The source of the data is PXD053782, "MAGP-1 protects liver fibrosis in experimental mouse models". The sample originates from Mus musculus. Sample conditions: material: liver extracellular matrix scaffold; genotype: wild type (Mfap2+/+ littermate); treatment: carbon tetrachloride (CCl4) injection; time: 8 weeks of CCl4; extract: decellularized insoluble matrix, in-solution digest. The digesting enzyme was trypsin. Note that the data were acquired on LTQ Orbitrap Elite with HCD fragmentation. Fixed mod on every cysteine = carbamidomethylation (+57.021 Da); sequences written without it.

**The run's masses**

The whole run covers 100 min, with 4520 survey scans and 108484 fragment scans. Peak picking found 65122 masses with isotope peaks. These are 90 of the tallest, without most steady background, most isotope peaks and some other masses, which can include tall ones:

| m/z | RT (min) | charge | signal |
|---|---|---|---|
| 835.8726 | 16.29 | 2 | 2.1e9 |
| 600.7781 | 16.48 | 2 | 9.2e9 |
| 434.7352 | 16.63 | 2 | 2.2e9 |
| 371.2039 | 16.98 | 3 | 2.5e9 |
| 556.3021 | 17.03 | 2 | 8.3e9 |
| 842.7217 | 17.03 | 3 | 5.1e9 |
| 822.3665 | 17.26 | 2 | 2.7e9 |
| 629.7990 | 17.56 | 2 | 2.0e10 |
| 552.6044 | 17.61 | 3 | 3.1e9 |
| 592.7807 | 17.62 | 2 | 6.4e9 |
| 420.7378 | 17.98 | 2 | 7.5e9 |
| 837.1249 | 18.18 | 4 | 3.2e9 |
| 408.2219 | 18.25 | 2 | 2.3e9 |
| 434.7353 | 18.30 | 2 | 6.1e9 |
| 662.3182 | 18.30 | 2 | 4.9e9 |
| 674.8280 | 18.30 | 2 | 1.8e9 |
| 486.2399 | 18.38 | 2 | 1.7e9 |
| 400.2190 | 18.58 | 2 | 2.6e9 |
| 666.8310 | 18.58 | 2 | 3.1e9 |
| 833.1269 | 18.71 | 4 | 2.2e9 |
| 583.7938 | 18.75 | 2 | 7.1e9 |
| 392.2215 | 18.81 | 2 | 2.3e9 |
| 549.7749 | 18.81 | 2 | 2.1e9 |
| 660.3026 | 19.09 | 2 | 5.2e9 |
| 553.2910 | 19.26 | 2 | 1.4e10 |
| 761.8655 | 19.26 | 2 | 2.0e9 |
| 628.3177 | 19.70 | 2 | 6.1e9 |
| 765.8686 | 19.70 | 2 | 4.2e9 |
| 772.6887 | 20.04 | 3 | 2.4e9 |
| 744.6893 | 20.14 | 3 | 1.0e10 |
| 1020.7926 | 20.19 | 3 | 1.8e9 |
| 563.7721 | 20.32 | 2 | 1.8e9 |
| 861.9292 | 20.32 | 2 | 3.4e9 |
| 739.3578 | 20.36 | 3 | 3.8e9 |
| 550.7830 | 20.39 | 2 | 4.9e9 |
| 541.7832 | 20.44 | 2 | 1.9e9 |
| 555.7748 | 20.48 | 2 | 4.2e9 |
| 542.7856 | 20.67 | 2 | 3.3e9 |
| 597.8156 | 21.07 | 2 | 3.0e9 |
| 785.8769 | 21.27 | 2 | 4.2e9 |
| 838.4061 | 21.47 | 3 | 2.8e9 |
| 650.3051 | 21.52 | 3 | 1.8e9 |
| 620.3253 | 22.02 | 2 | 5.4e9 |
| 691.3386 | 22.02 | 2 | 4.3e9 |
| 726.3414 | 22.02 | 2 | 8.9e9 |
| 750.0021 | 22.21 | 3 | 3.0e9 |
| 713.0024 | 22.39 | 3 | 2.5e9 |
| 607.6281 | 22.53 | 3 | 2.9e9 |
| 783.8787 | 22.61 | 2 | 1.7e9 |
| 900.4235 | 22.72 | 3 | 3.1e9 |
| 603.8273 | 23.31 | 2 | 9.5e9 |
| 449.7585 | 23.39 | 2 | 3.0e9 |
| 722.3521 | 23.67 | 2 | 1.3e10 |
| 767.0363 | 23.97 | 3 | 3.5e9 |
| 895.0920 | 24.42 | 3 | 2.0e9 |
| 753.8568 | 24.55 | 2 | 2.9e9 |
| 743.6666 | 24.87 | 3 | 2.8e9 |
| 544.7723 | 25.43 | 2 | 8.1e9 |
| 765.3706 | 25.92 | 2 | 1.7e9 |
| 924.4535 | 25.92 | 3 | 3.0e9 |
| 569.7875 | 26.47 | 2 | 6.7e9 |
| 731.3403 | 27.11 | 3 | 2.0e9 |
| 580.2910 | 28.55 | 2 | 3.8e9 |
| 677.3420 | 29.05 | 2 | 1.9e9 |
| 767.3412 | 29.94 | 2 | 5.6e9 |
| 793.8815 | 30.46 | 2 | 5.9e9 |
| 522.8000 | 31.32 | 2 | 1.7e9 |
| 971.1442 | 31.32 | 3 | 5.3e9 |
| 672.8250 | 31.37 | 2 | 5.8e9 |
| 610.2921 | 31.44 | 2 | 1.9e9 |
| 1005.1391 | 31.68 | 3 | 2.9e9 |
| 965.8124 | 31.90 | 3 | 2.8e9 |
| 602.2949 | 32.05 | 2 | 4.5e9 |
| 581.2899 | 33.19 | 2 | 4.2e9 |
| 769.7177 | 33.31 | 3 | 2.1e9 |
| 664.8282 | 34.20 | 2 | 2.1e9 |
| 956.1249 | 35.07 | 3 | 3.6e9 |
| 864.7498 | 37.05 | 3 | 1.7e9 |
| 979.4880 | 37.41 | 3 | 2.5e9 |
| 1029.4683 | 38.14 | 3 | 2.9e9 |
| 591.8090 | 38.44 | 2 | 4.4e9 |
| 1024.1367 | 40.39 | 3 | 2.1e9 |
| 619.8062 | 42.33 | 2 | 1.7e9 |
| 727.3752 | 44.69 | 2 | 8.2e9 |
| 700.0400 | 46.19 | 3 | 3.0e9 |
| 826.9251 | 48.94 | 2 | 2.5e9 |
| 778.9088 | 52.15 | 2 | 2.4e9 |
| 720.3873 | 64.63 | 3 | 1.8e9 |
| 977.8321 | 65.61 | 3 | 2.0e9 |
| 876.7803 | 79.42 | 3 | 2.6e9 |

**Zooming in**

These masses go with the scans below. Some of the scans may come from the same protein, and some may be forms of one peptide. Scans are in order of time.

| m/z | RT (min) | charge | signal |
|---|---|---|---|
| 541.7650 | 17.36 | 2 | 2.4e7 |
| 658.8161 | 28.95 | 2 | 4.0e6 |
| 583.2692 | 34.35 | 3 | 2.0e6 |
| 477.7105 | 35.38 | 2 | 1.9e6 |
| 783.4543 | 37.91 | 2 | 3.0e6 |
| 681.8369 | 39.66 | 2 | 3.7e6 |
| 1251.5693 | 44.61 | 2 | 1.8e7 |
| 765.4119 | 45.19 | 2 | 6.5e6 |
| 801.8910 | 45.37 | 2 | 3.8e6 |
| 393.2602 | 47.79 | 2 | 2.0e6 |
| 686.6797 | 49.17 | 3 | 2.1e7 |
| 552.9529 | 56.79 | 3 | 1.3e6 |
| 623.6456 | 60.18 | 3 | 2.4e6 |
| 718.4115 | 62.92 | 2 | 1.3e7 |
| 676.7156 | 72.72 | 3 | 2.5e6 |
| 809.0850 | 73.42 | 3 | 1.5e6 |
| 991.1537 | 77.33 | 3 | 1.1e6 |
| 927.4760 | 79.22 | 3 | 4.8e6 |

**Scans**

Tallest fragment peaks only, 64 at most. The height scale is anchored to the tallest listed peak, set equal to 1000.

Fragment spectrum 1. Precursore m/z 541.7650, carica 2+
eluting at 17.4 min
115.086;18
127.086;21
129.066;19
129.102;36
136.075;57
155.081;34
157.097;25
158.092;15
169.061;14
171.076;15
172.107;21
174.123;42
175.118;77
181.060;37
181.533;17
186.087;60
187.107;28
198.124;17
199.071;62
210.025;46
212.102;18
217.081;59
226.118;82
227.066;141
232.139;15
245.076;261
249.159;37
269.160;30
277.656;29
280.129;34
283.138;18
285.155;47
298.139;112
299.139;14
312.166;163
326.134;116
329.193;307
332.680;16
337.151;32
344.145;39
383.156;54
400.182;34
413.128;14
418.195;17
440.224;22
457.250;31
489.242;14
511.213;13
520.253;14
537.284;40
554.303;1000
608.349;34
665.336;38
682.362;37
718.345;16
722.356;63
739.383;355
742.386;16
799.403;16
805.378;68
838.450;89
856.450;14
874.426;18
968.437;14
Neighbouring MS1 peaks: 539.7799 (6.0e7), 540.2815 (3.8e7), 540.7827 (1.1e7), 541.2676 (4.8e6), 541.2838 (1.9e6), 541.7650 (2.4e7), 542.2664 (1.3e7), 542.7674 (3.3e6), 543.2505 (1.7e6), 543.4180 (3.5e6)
Interpreted peaks:
127.09 → int. PG-CO
129.10 → int. VG-CO
155.08 → int. PG
157.10 → int. VG
158.09 → y1-NH3
175.12 → y1
186.09 → int. GQ
198.12 → int. QP-CO
217.08 → a2
226.12 → int. QP
227.07 → b2-H2O
232.14 → y2
245.08 → b2
277.66 → y5²⁺
283.14 → int. GQP
285.16 → int. VGQ
312.17 → y3-NH3
326.13 → b3-H2O
329.19 → y3
344.15 → b3
383.16 → b4-H2O
400.18 → int. DVGQ
440.22 → y4-NH3
457.25 → y4
511.21 → b5-H2O
554.30 → y5
665.34 → y6-NH3
682.36 → y6
722.36 → y7-NH3
739.38 → y7
838.45 → y8
Peptide matches:
- EDVGQPQPGR (prob. 99%)

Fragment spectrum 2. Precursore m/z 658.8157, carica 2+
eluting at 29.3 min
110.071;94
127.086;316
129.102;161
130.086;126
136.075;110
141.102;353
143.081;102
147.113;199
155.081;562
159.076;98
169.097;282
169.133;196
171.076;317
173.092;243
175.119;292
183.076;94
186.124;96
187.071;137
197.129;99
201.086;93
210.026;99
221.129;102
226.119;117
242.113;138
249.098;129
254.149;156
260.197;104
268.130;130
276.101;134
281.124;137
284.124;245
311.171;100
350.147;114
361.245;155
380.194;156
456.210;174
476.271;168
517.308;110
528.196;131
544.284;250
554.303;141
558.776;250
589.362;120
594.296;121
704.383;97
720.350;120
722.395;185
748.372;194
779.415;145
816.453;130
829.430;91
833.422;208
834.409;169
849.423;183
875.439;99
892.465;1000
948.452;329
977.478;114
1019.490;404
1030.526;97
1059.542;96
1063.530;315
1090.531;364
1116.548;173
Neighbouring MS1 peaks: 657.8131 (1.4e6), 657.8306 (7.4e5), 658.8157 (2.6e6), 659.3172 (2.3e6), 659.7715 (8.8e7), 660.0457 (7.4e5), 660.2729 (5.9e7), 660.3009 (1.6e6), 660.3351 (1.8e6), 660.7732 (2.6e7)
Interpreted peaks:
129.10 → y1-H2O
130.09 → y1-NH3
147.11 → y1
173.09 → a2
183.08 → b2-H2O
201.09 → b2
260.20 → y2
284.12 → int. PAD
361.25 → y3
476.27 → y4
528.20 → int. PADED
558.78 → y10²⁺
589.36 → y5
594.30 → y11²⁺
704.38 → y6
833.42 → y7
948.45 → y8
1019.49 → y9
1116.55 → y10
Peptide matches:
- EAPADEDIDTLK (prob. 99%)

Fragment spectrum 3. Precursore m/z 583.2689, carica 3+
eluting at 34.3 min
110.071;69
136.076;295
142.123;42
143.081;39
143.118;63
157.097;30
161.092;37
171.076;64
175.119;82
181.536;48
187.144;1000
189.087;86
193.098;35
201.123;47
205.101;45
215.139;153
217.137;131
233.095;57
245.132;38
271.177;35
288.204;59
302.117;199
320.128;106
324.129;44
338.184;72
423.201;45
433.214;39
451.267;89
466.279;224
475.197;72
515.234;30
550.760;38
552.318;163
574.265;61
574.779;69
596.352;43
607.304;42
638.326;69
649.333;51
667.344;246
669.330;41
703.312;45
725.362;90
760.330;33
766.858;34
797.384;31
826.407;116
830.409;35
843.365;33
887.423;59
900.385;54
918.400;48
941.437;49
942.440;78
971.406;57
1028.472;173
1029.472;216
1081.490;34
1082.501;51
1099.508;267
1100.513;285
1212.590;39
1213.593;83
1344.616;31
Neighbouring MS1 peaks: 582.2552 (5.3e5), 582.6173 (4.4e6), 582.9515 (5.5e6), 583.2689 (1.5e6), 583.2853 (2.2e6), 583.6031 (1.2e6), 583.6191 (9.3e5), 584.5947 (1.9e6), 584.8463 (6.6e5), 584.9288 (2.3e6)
Interpreted peaks:
110.07 → imm H
136.08 → imm Y
175.12 → y1
271.18 → y2-NH3
288.20 → y2
320.13 → b3-H2O
423.20 → int. HVEG
451.27 → y3
475.20 → b4
552.32 → y4
574.27 → b5
649.33 → y5-H2O
667.34 → y5
703.31 → b6
760.33 → b7
830.41 → y6
843.37 → b8-H2O
887.42 → y7
900.39 → b9-H2O
918.40 → b9
1028.47 → y9-NH3
1029.47 → y9-NH3 isotope
Peptide matches:
- SSYHVEGTGYDTYLR (prob. 99%)
Looks chimeric with: TLSTMIASDTSGDYRK (3+), giving b2 215.14, y3 466.28, y5 638.33, y6 725.36, y7 826.41, y8 941.44, y10 1099.51, y11 1212.59

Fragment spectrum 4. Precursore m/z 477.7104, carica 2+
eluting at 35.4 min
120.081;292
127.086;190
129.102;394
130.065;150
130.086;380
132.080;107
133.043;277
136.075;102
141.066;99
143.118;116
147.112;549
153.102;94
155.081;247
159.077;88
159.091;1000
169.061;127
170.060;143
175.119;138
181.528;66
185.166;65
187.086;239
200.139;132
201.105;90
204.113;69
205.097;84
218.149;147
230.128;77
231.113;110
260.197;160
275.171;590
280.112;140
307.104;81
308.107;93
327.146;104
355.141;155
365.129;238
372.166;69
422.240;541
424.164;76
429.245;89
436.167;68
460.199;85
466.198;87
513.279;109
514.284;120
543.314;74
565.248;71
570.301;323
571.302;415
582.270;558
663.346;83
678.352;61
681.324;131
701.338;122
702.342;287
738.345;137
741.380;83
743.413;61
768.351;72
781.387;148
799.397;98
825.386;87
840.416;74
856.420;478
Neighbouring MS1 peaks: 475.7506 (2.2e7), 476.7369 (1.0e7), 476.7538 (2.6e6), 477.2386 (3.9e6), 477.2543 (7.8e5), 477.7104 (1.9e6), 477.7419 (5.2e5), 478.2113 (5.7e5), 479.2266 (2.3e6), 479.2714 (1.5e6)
Interpreted peaks:
120.08 → imm F
129.10 → y1-H2O
130.09 → y1-NH3
133.04 → imm C(cam)
147.11 → y1
159.08 → a2
159.09 → imm W
169.06 → b2-H2O
200.14 → y2-H2O
218.15 → y2
275.17 → y3
355.14 → b3-H2O
365.13 → int. CFG
422.24 → y4
436.17 → int. CFGA
565.25 → y5-NH3
582.27 → y5
768.35 → y6
Peptide matches:
- EGWCFGAK (prob. 99%)

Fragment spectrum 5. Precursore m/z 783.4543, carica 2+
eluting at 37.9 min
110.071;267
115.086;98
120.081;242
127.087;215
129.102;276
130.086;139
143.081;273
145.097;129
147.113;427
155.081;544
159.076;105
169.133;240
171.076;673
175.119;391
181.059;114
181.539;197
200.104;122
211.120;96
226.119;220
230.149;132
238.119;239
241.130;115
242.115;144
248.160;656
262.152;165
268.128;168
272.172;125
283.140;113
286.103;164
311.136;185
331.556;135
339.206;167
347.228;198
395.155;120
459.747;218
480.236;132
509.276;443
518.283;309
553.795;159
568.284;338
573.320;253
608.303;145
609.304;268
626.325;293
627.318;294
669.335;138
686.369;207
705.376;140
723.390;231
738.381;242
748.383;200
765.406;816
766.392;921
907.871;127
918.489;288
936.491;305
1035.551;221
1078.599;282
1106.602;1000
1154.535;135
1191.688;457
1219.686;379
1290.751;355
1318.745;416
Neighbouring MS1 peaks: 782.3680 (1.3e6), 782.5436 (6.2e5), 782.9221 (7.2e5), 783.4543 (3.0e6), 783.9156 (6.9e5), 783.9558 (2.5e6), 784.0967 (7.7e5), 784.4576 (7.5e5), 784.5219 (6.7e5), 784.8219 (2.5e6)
Interpreted peaks:
129.10 → y1-H2O
130.09 → y1-NH3
147.11 → y1
211.12 → b2-NH3
230.15 → y2-H2O
248.16 → y2
347.23 → y3
459.75 → b9-H2O²⁺
509.28 → b10-H2O²⁺
518.28 → b10²⁺
553.80 → b11²⁺
568.28 → b5
608.30 → int. PQDLGP
738.38 → b7
918.49 → b9-H2O
936.49 → b9
1035.55 → b10
1078.60 → a11
1106.60 → b11
1191.69 → a12
1219.69 → b12
1290.75 → a13
1318.75 → b13
Peptide matches:
- ARPQDLGPTVAIVTK (prob. 99%)

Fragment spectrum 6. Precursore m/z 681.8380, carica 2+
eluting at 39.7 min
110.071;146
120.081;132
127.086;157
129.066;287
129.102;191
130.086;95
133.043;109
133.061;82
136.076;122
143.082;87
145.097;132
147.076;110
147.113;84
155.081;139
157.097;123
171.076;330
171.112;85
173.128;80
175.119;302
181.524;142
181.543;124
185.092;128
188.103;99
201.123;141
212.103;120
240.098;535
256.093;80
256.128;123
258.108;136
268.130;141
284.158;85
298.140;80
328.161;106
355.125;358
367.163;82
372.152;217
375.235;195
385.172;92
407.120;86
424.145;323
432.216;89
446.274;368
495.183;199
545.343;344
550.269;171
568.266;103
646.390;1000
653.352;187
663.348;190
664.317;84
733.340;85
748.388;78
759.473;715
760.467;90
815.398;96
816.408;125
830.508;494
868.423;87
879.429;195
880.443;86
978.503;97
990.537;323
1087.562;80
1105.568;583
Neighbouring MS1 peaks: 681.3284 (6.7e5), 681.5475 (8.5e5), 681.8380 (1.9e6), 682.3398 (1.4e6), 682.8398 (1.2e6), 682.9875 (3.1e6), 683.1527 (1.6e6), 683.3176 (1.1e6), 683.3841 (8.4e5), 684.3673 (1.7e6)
Interpreted peaks:
133.04 → imm C(cam)
171.11 → int. VA
173.13 → int. TV-CO
175.12 → y1
201.12 → int. TV
240.10 → b2-H2O
258.11 → b2
355.13 → b3-H2O
375.24 → y3
446.27 → y4
545.34 → y5
646.39 → y6
759.47 → y7
830.51 → y8
990.54 → y9
1087.56 → y10-H2O
1105.57 → y10
Peptide matches:
- EQDCALTVASLR (prob. 99%)

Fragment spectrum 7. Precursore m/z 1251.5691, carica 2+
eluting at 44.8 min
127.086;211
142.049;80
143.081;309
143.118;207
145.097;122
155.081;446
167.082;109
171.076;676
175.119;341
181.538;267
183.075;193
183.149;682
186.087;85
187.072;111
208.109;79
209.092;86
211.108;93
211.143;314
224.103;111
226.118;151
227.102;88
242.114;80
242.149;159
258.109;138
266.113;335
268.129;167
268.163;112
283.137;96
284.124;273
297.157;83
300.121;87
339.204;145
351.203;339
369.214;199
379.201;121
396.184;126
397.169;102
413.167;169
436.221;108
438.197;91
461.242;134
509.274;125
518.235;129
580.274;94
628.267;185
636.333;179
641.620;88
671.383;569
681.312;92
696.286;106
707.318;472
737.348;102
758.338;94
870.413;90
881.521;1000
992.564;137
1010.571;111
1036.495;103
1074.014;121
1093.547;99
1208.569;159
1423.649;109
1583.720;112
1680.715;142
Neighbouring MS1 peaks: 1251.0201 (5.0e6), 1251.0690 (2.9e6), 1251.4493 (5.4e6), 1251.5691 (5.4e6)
Interpreted peaks: no assignments
Peptide matches: unknown

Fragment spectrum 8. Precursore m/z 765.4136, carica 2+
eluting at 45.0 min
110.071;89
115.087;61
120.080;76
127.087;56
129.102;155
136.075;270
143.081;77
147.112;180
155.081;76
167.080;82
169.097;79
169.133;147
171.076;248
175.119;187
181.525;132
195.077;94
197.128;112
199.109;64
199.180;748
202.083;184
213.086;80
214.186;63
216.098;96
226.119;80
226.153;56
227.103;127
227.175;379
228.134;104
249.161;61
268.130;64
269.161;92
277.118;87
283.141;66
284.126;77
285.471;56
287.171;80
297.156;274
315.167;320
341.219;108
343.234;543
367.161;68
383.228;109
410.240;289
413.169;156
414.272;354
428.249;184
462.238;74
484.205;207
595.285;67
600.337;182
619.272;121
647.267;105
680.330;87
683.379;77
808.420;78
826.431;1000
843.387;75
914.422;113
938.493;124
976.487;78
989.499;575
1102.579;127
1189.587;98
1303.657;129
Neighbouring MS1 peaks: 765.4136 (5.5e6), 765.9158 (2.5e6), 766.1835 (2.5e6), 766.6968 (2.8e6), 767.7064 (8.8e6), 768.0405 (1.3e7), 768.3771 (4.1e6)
Interpreted peaks:
129.10 → y1-H2O
136.08 → imm Y
147.11 → y1
169.10 → int. AP
169.13 → int. PV-CO
197.13 → int. PV
199.11 → int. PE-CO
199.18 → a2
202.08 → int. NS
227.10 → int. PE
227.18 → b2
228.13 → int. IN
284.13 → int. PEG
297.16 → int. INS-H2O
315.17 → int. INS
341.22 → b3
343.23 → y3
410.24 → b4-H2O
413.17 → int. PEGQ[Deamidated]
414.27 → y4
428.25 → b4
484.21 → int. PEGQ[Deamidated]A
600.34 → y6
808.42 → y8-H2O
826.43 → y8
989.50 → y9
1102.58 → y10
1303.66 → y12
Peptide matches:
- LINSLYPEGQ[Deamidated]APVK (prob. 95%)

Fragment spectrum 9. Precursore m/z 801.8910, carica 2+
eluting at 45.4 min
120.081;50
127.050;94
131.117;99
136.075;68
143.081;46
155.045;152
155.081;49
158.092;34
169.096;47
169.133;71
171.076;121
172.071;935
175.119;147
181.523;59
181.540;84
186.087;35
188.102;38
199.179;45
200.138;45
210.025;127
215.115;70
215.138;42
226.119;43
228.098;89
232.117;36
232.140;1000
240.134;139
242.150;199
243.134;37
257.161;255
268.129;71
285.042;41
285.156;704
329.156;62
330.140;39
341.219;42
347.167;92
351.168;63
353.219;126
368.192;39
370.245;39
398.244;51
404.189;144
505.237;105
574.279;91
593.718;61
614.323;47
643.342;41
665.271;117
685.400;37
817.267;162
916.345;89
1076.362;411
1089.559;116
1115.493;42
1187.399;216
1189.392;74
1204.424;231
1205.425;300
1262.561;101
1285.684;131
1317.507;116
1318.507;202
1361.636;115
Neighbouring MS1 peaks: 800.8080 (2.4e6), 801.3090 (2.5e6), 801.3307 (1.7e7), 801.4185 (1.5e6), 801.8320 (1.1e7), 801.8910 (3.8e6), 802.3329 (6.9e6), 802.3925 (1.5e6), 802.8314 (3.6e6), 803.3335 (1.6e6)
Interpreted peaks:
120.08 → imm F
158.09 → y1-NH3
175.12 → y1
242.15 → b2
341.22 → b3
614.32 → y5
1115.49 → y10
1262.56 → y11
1361.64 → y12
Peptide matches:
- IQVFEGAEDNLPDR (prob. 90%)

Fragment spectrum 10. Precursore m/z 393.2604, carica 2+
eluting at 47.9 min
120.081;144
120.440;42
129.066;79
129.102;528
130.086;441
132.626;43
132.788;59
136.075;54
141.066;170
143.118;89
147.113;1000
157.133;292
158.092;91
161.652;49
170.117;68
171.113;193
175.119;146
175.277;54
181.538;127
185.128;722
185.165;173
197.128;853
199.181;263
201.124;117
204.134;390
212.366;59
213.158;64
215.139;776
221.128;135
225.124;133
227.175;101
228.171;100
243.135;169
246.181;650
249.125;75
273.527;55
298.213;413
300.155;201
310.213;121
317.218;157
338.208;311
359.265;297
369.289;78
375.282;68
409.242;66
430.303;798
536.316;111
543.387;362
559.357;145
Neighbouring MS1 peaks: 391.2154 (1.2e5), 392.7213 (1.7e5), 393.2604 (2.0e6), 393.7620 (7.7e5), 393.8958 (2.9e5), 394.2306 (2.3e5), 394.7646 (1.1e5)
Interpreted peaks:
129.10 → y1-H2O
130.09 → y1-NH3
147.11 → y1
157.13 → int. LA-CO
185.13 → int. LA
185.17 → int. LV-CO
199.18 → int. LL-CO
213.16 → int. LV
215.14 → a2
225.12 → b2-H2O
227.18 → int. LL
228.17 → y2-H2O
243.14 → b2
246.18 → y2
298.21 → int. LLA
338.21 → b3-H2O
359.27 → y3
409.24 → b4-H2O
430.30 → y4
543.39 → y5
Peptide matches:
- ELLALVK (prob. 75%)
- ELILLGK (prob. 20%)

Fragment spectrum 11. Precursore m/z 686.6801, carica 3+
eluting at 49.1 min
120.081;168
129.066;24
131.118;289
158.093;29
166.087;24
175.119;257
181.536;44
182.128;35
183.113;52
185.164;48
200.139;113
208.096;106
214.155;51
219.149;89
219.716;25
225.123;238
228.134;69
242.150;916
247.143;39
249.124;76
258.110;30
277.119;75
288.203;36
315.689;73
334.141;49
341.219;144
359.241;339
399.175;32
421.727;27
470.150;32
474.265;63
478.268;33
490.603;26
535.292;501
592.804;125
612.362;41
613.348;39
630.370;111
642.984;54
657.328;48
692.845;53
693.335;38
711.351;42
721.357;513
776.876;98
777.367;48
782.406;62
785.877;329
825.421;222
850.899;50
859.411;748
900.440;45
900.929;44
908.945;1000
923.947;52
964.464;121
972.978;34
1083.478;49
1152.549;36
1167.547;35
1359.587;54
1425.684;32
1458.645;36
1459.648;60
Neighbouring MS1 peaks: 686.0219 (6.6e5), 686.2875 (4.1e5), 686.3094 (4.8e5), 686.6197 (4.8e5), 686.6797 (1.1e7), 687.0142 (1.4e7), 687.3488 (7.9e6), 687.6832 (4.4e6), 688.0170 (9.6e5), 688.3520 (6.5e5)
Relative to scan 9, this peptide measures about 455.25 Da heavier. Shared peaks include that scan's b2, b3 and y1.
Interpreted peaks:
120.08 → imm F
129.07 → int. GA
158.09 → y1-NH3
175.12 → y1
200.14 → int. QV-CO
214.16 → a2
219.15 → int. VF-CO
225.12 → b2-NH3
228.13 → int. QV
242.15 → b2
247.14 → int. VF
249.12 → int. FE-CO
258.11 → int. EGA
277.12 → int. FE
288.20 → y2
315.69 → y5²⁺
334.14 → int. FEG
341.22 → b3
359.24 → y3
421.73 → y7²⁺
474.27 → y4
478.27 → y8²⁺
535.29 → y9²⁺
592.80 → y10²⁺
612.36 → y5-H2O
613.35 → y5-NH3
630.37 → y5
657.33 → y11²⁺
692.85 → y12²⁺
721.36 → y13²⁺
776.88 → y14-H2O²⁺
777.37 → y14-NH3²⁺
785.88 → y14²⁺
825.42 → y7-NH3
850.90 → y15-NH3²⁺
859.41 → y15²⁺
900.44 → y16-NH3²⁺
908.95 → y16²⁺
964.46 → y17-NH3²⁺
972.98 → y17²⁺
Peptide matches:
- IQVFEGAEDNLPDRDALR (prob. 99%)

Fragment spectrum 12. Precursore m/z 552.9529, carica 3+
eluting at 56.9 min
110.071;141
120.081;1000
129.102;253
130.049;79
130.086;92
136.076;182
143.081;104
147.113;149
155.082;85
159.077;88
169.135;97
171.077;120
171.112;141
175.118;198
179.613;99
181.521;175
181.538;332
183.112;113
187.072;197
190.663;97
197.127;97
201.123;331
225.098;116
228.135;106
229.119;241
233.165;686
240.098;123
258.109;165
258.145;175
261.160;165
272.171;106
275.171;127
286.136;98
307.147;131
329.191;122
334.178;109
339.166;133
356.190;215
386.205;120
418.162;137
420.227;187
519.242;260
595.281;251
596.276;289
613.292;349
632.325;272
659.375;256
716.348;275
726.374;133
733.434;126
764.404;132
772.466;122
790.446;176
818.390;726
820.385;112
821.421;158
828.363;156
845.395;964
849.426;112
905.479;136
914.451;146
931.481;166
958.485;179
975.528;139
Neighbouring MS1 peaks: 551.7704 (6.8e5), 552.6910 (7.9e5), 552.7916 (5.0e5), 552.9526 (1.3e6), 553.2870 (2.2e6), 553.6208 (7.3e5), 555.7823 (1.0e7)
Interpreted peaks:
129.10 → y1-H2O
130.09 → y1-NH3
147.11 → y1
240.10 → b2-NH3
258.15 → y2-NH3
275.17 → y2
339.17 → b3-NH3
356.19 → b3
386.21 → y3-H2O
519.24 → y4
595.28 → b5-H2O
596.28 → b5-NH3
613.29 → b5
632.33 → y5
726.37 → b6
818.39 → y7
914.45 → y8-NH3
931.48 → y8
Peptide matches:
- QQVQELLGELDEQK (prob. 99%)

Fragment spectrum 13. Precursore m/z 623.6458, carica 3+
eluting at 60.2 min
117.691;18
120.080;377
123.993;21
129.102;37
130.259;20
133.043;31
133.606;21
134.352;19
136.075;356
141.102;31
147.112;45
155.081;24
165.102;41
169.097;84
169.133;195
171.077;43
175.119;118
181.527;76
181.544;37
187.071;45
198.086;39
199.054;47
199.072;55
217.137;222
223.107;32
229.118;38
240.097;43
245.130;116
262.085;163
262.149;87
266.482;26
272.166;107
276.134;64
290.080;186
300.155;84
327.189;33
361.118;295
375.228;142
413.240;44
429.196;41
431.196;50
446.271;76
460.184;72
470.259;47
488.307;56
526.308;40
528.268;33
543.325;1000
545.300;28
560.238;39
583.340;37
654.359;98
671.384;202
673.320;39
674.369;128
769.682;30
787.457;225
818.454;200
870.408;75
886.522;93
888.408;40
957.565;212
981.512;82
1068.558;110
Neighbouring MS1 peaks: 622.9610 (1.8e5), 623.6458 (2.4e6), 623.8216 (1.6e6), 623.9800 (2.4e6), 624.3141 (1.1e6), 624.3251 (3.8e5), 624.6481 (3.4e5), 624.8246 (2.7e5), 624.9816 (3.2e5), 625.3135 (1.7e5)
Interpreted peaks:
120.08 → imm F
136.08 → imm Y
141.10 → int. PA-CO
169.10 → int. PA
175.12 → y1
187.07 → int. DA
217.14 → a2
229.12 → int. ID
245.13 → b2
262.15 → y2
272.17 → y5²⁺
276.13 → int. FQ
300.16 → int. IDA
327.19 → y6-H2O²⁺
375.23 → y3
429.20 → int. IDAE
431.20 → int. MIDA
446.27 → y4
543.33 → y5
654.36 → y6-NH3
671.38 → y6
673.32 → b6
818.45 → y7
870.41 → b8-H2O
888.41 → b8
981.51 → y8
1068.56 → y9
Peptide matches:
- LMIDAEQSYFQPAISR (prob. 99%)
Looks chimeric with: CEAVIADILDK (2+), giving y1 147.11, b2 290.08, b3 361.12, b4 460.18, y4 488.31, y6 674.37, y7 787.46, y8 886.52, y9 957.57

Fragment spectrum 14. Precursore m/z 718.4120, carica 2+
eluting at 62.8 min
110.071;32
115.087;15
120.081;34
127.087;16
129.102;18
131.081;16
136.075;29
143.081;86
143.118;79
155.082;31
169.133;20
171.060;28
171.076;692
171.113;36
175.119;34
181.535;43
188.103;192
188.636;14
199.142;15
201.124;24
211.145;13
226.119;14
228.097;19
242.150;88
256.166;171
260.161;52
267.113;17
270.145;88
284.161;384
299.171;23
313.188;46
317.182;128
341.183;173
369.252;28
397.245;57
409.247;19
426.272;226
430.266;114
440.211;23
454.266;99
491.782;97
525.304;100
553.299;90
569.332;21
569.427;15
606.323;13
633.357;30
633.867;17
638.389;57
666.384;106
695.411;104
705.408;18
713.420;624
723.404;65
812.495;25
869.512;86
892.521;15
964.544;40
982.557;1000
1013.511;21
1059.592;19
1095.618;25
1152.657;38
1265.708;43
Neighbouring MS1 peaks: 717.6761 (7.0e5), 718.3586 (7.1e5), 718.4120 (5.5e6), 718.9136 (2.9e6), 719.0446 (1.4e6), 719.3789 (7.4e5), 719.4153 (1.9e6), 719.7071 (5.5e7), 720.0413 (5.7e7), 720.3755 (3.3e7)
Interpreted peaks:
129.10 → y1-H2O
143.08 → int. P[Oxidation]G-CO
143.12 → a2
171.08 → int. P[Oxidation]G
171.11 → b2
242.15 → y2-H2O
256.17 → a3
260.16 → y2
270.15 → int. P[Oxidation]GV
284.16 → b3
299.17 → y3-H2O
313.19 → a4
317.18 → y3
341.18 → b4
397.25 → int. LP[Oxidation]GL
426.27 → a5
430.27 → y4
440.21 → int. P[Oxidation]GVP[Oxidation]G
454.27 → b5
491.78 → y10²⁺
553.30 → int. P[Oxidation]GLP[Oxidation]GV
606.32 → b7-H2O
633.36 → y13²⁺
695.41 → a8
713.42 → y7
723.40 → b8
812.50 → y8
869.51 → y9
982.56 → y10
1152.66 → y12
1265.71 → y13
Peptide matches:
- GLP[Oxidation]GLP[Oxidation]GVP[Oxidation]GLLGP[Oxidation]K (prob. 75%)

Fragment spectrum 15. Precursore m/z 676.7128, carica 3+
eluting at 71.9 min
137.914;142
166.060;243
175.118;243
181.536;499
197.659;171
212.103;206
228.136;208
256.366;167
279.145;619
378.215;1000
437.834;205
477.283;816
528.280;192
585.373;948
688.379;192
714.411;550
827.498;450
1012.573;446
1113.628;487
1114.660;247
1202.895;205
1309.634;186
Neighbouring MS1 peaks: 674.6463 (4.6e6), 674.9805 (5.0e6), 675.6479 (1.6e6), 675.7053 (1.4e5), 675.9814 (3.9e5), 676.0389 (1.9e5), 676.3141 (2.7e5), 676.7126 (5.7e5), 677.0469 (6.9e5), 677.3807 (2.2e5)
Interpreted peaks:
166.06 → b1
175.12 → y1
212.10 → int. PN
228.14 → int. VQ
279.15 → b2
378.22 → b3
477.28 → b4
528.28 → b10-H2O²⁺
585.37 → y5
688.38 → b6
714.41 → y6
827.50 → y7
1012.57 → y9
1113.63 → y10
Peptide matches:
- [Formyl]-HLVVPNVQTGQLEPLLSR (prob. 90%)

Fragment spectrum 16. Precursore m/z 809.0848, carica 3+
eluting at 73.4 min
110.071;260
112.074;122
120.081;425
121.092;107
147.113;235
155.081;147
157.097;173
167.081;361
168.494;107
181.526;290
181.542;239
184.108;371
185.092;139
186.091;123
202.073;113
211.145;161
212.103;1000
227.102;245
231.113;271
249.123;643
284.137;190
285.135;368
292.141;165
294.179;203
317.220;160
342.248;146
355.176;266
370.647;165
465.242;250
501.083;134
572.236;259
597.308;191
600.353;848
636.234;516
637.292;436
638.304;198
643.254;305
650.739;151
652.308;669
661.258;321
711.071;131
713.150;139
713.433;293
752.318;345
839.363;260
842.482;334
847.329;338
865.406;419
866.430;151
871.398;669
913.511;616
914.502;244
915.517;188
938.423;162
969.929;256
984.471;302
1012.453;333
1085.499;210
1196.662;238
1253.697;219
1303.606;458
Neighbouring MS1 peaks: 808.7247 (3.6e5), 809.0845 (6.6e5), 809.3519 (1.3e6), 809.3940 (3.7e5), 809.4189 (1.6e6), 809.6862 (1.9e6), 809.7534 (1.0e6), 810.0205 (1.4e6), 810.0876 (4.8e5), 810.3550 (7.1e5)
Interpreted peaks:
110.07 → imm H
120.08 → imm F
147.11 → y1
285.14 → b2
317.22 → y3
355.18 → int. PWA
370.65 → b7-H2O²⁺
600.35 → y5
643.25 → b6-H2O
661.26 → b6
713.43 → y6
842.48 → y7
871.40 → b8
913.51 → y8
984.47 → b9
1196.66 → y11
1253.70 → y12
Peptide matches:
- FHDSSSPLLTSGPSVAELPWAVK (prob. 99%)

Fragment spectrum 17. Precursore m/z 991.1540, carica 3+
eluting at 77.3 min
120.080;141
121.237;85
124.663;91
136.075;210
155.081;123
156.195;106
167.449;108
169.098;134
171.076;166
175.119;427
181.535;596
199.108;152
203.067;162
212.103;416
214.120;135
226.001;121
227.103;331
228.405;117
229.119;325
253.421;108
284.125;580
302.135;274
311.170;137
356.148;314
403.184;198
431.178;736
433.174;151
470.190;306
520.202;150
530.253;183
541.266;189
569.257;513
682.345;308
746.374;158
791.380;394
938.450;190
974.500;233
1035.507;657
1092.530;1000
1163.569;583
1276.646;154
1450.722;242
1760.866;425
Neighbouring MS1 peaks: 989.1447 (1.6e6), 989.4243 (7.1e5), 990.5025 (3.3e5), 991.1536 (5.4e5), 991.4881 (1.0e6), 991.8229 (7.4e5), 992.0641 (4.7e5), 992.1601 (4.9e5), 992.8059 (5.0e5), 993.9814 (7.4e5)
Interpreted peaks:
120.08 → imm F
155.08 → int. GP
175.12 → y1
199.11 → int. PE-CO
203.07 → b2
212.10 → int. PN
214.12 → int. NV
227.10 → int. PE
229.12 → int. VE
284.13 → b3-H2O
302.14 → b3
311.17 → int. PNV
356.15 → int. PEE
403.18 → a4
431.18 → b4
470.19 → int. PEEN
530.25 → b5
569.26 → int. PEENV
682.35 → y13²⁺
791.38 → y7
938.45 → y8
1035.51 → y9
1092.53 → y10
1163.57 → y11
1276.65 → y12
1450.72 → y14
1760.87 → y17
Peptide matches:
- DSVEVPEENVLPNVSSLAGPFGCLNTAR (prob. 99%)

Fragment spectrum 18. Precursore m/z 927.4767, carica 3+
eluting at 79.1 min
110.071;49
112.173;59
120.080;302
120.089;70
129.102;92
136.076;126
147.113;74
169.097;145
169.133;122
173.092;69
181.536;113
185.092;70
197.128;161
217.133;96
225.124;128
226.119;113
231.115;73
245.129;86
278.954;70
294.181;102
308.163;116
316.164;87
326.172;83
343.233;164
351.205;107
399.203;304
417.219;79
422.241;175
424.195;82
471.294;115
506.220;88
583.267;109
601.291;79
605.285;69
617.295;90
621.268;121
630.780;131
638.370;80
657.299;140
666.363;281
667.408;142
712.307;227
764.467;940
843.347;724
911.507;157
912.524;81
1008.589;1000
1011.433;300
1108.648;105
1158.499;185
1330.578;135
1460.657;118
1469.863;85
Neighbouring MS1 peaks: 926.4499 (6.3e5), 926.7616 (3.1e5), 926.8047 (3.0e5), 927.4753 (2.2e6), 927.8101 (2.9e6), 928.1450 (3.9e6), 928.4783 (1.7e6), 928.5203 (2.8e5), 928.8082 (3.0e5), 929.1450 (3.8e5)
Interpreted peaks:
110.07 → imm H
120.08 → imm F
129.10 → y1-H2O
136.08 → imm Y
147.11 → y1
169.10 → int. PA
169.13 → int. VP-CO
173.09 → int. TA
197.13 → int. VP
217.13 → int. PF-CO
226.12 → int. GPA
245.13 → int. PF
294.18 → int. PPV
316.16 → int. PAF
343.23 → y3
351.21 → int. PPVG
422.24 → int. PPVGA
471.29 → y5
506.22 → b10²⁺
583.27 → b6
617.30 → int. PAFTAE
621.27 → b12-H2O²⁺
667.41 → y7
712.31 → b7
764.47 → y8
843.35 → b8
1008.59 → y10
1011.43 → b10
1158.50 → b11
1330.58 → b13
Peptide matches:
- HGGPAYEMPAFTAELTVPFPPVGAPVK (prob. 90%)

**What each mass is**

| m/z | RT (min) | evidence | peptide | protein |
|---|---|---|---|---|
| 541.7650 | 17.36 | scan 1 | EDVGQPQPGR | Tagln2 |
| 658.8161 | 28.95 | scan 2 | EAPADEDIDTLK | Rai14 |
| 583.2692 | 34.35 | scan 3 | SSYHVEGTGYDTYLR | Fhip2a |
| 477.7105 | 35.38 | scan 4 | EGWCFGAK | Prodh |
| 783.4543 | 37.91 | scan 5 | ARPQDLGPTVAIVTK | Tbc1d5 |
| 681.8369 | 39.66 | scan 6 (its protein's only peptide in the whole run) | EQDCALTVASLR | Otud6b (rests on one peptide) |
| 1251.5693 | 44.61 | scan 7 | unassigned | - |
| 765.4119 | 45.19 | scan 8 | LINSLYPEGQ[Deamidated]APVK | Tagln2 |
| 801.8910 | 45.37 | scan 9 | IQVFEGAEDNLPDR | Glyctk |
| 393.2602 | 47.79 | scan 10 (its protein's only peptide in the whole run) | ELLALVK (uncertain) | Cdk5rap3, if the peptide is right (rests on one peptide) |
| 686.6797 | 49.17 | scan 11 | IQVFEGAEDNLPDRDALR | Glyctk |
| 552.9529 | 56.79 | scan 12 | QQVQELLGELDEQK | Eps15 |
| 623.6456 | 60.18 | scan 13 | LMIDAEQSYFQPAISR | Prodh |
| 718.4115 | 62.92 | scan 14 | GLP[Oxidation]GLP[Oxidation]GVP[Oxidation]GLLGP[Oxidation]K (uncertain) | Col8a1, if the peptide is right |
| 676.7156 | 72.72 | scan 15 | [Formyl]-HLVVPNVQTGQLEPLLSR | Prodh |
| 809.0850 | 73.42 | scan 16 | FHDSSSPLLTSGPSVAELPWAVK | Eps15 |
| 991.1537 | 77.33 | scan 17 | DSVEVPEENVLPNVSSLAGPFGCLNTAR | Gcdh |
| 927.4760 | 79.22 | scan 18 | HGGPAYEMPAFTAELTVPFPPVGAPVK | Col8a1 |

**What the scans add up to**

- Scans 1 and 8: 2 peptides of Transgelin-2 (Tagln2, Q9WVA4). These scans cover residues 40-49 and 65-78 of its 199 residues.
- Scans 4, 13 and 15: 3 peptides of Proline dehydrogenase 1, mitochondrial (Prodh, Q9WU79). These scans cover residues 329-346, 376-391 and 432-439 of its 599 residues.
- Scans 9 and 11: 2 peptides of Glycerate kinase (Glyctk, A0A0R4J1H2). These scans cover residues 136-153 of its 523 residues.
- Scans 12 and 16: 2 peptides of Epidermal growth factor receptor substrate 15 (Eps15, P42567). These scans cover residues 103-125 and 392-405 of its 897 residues.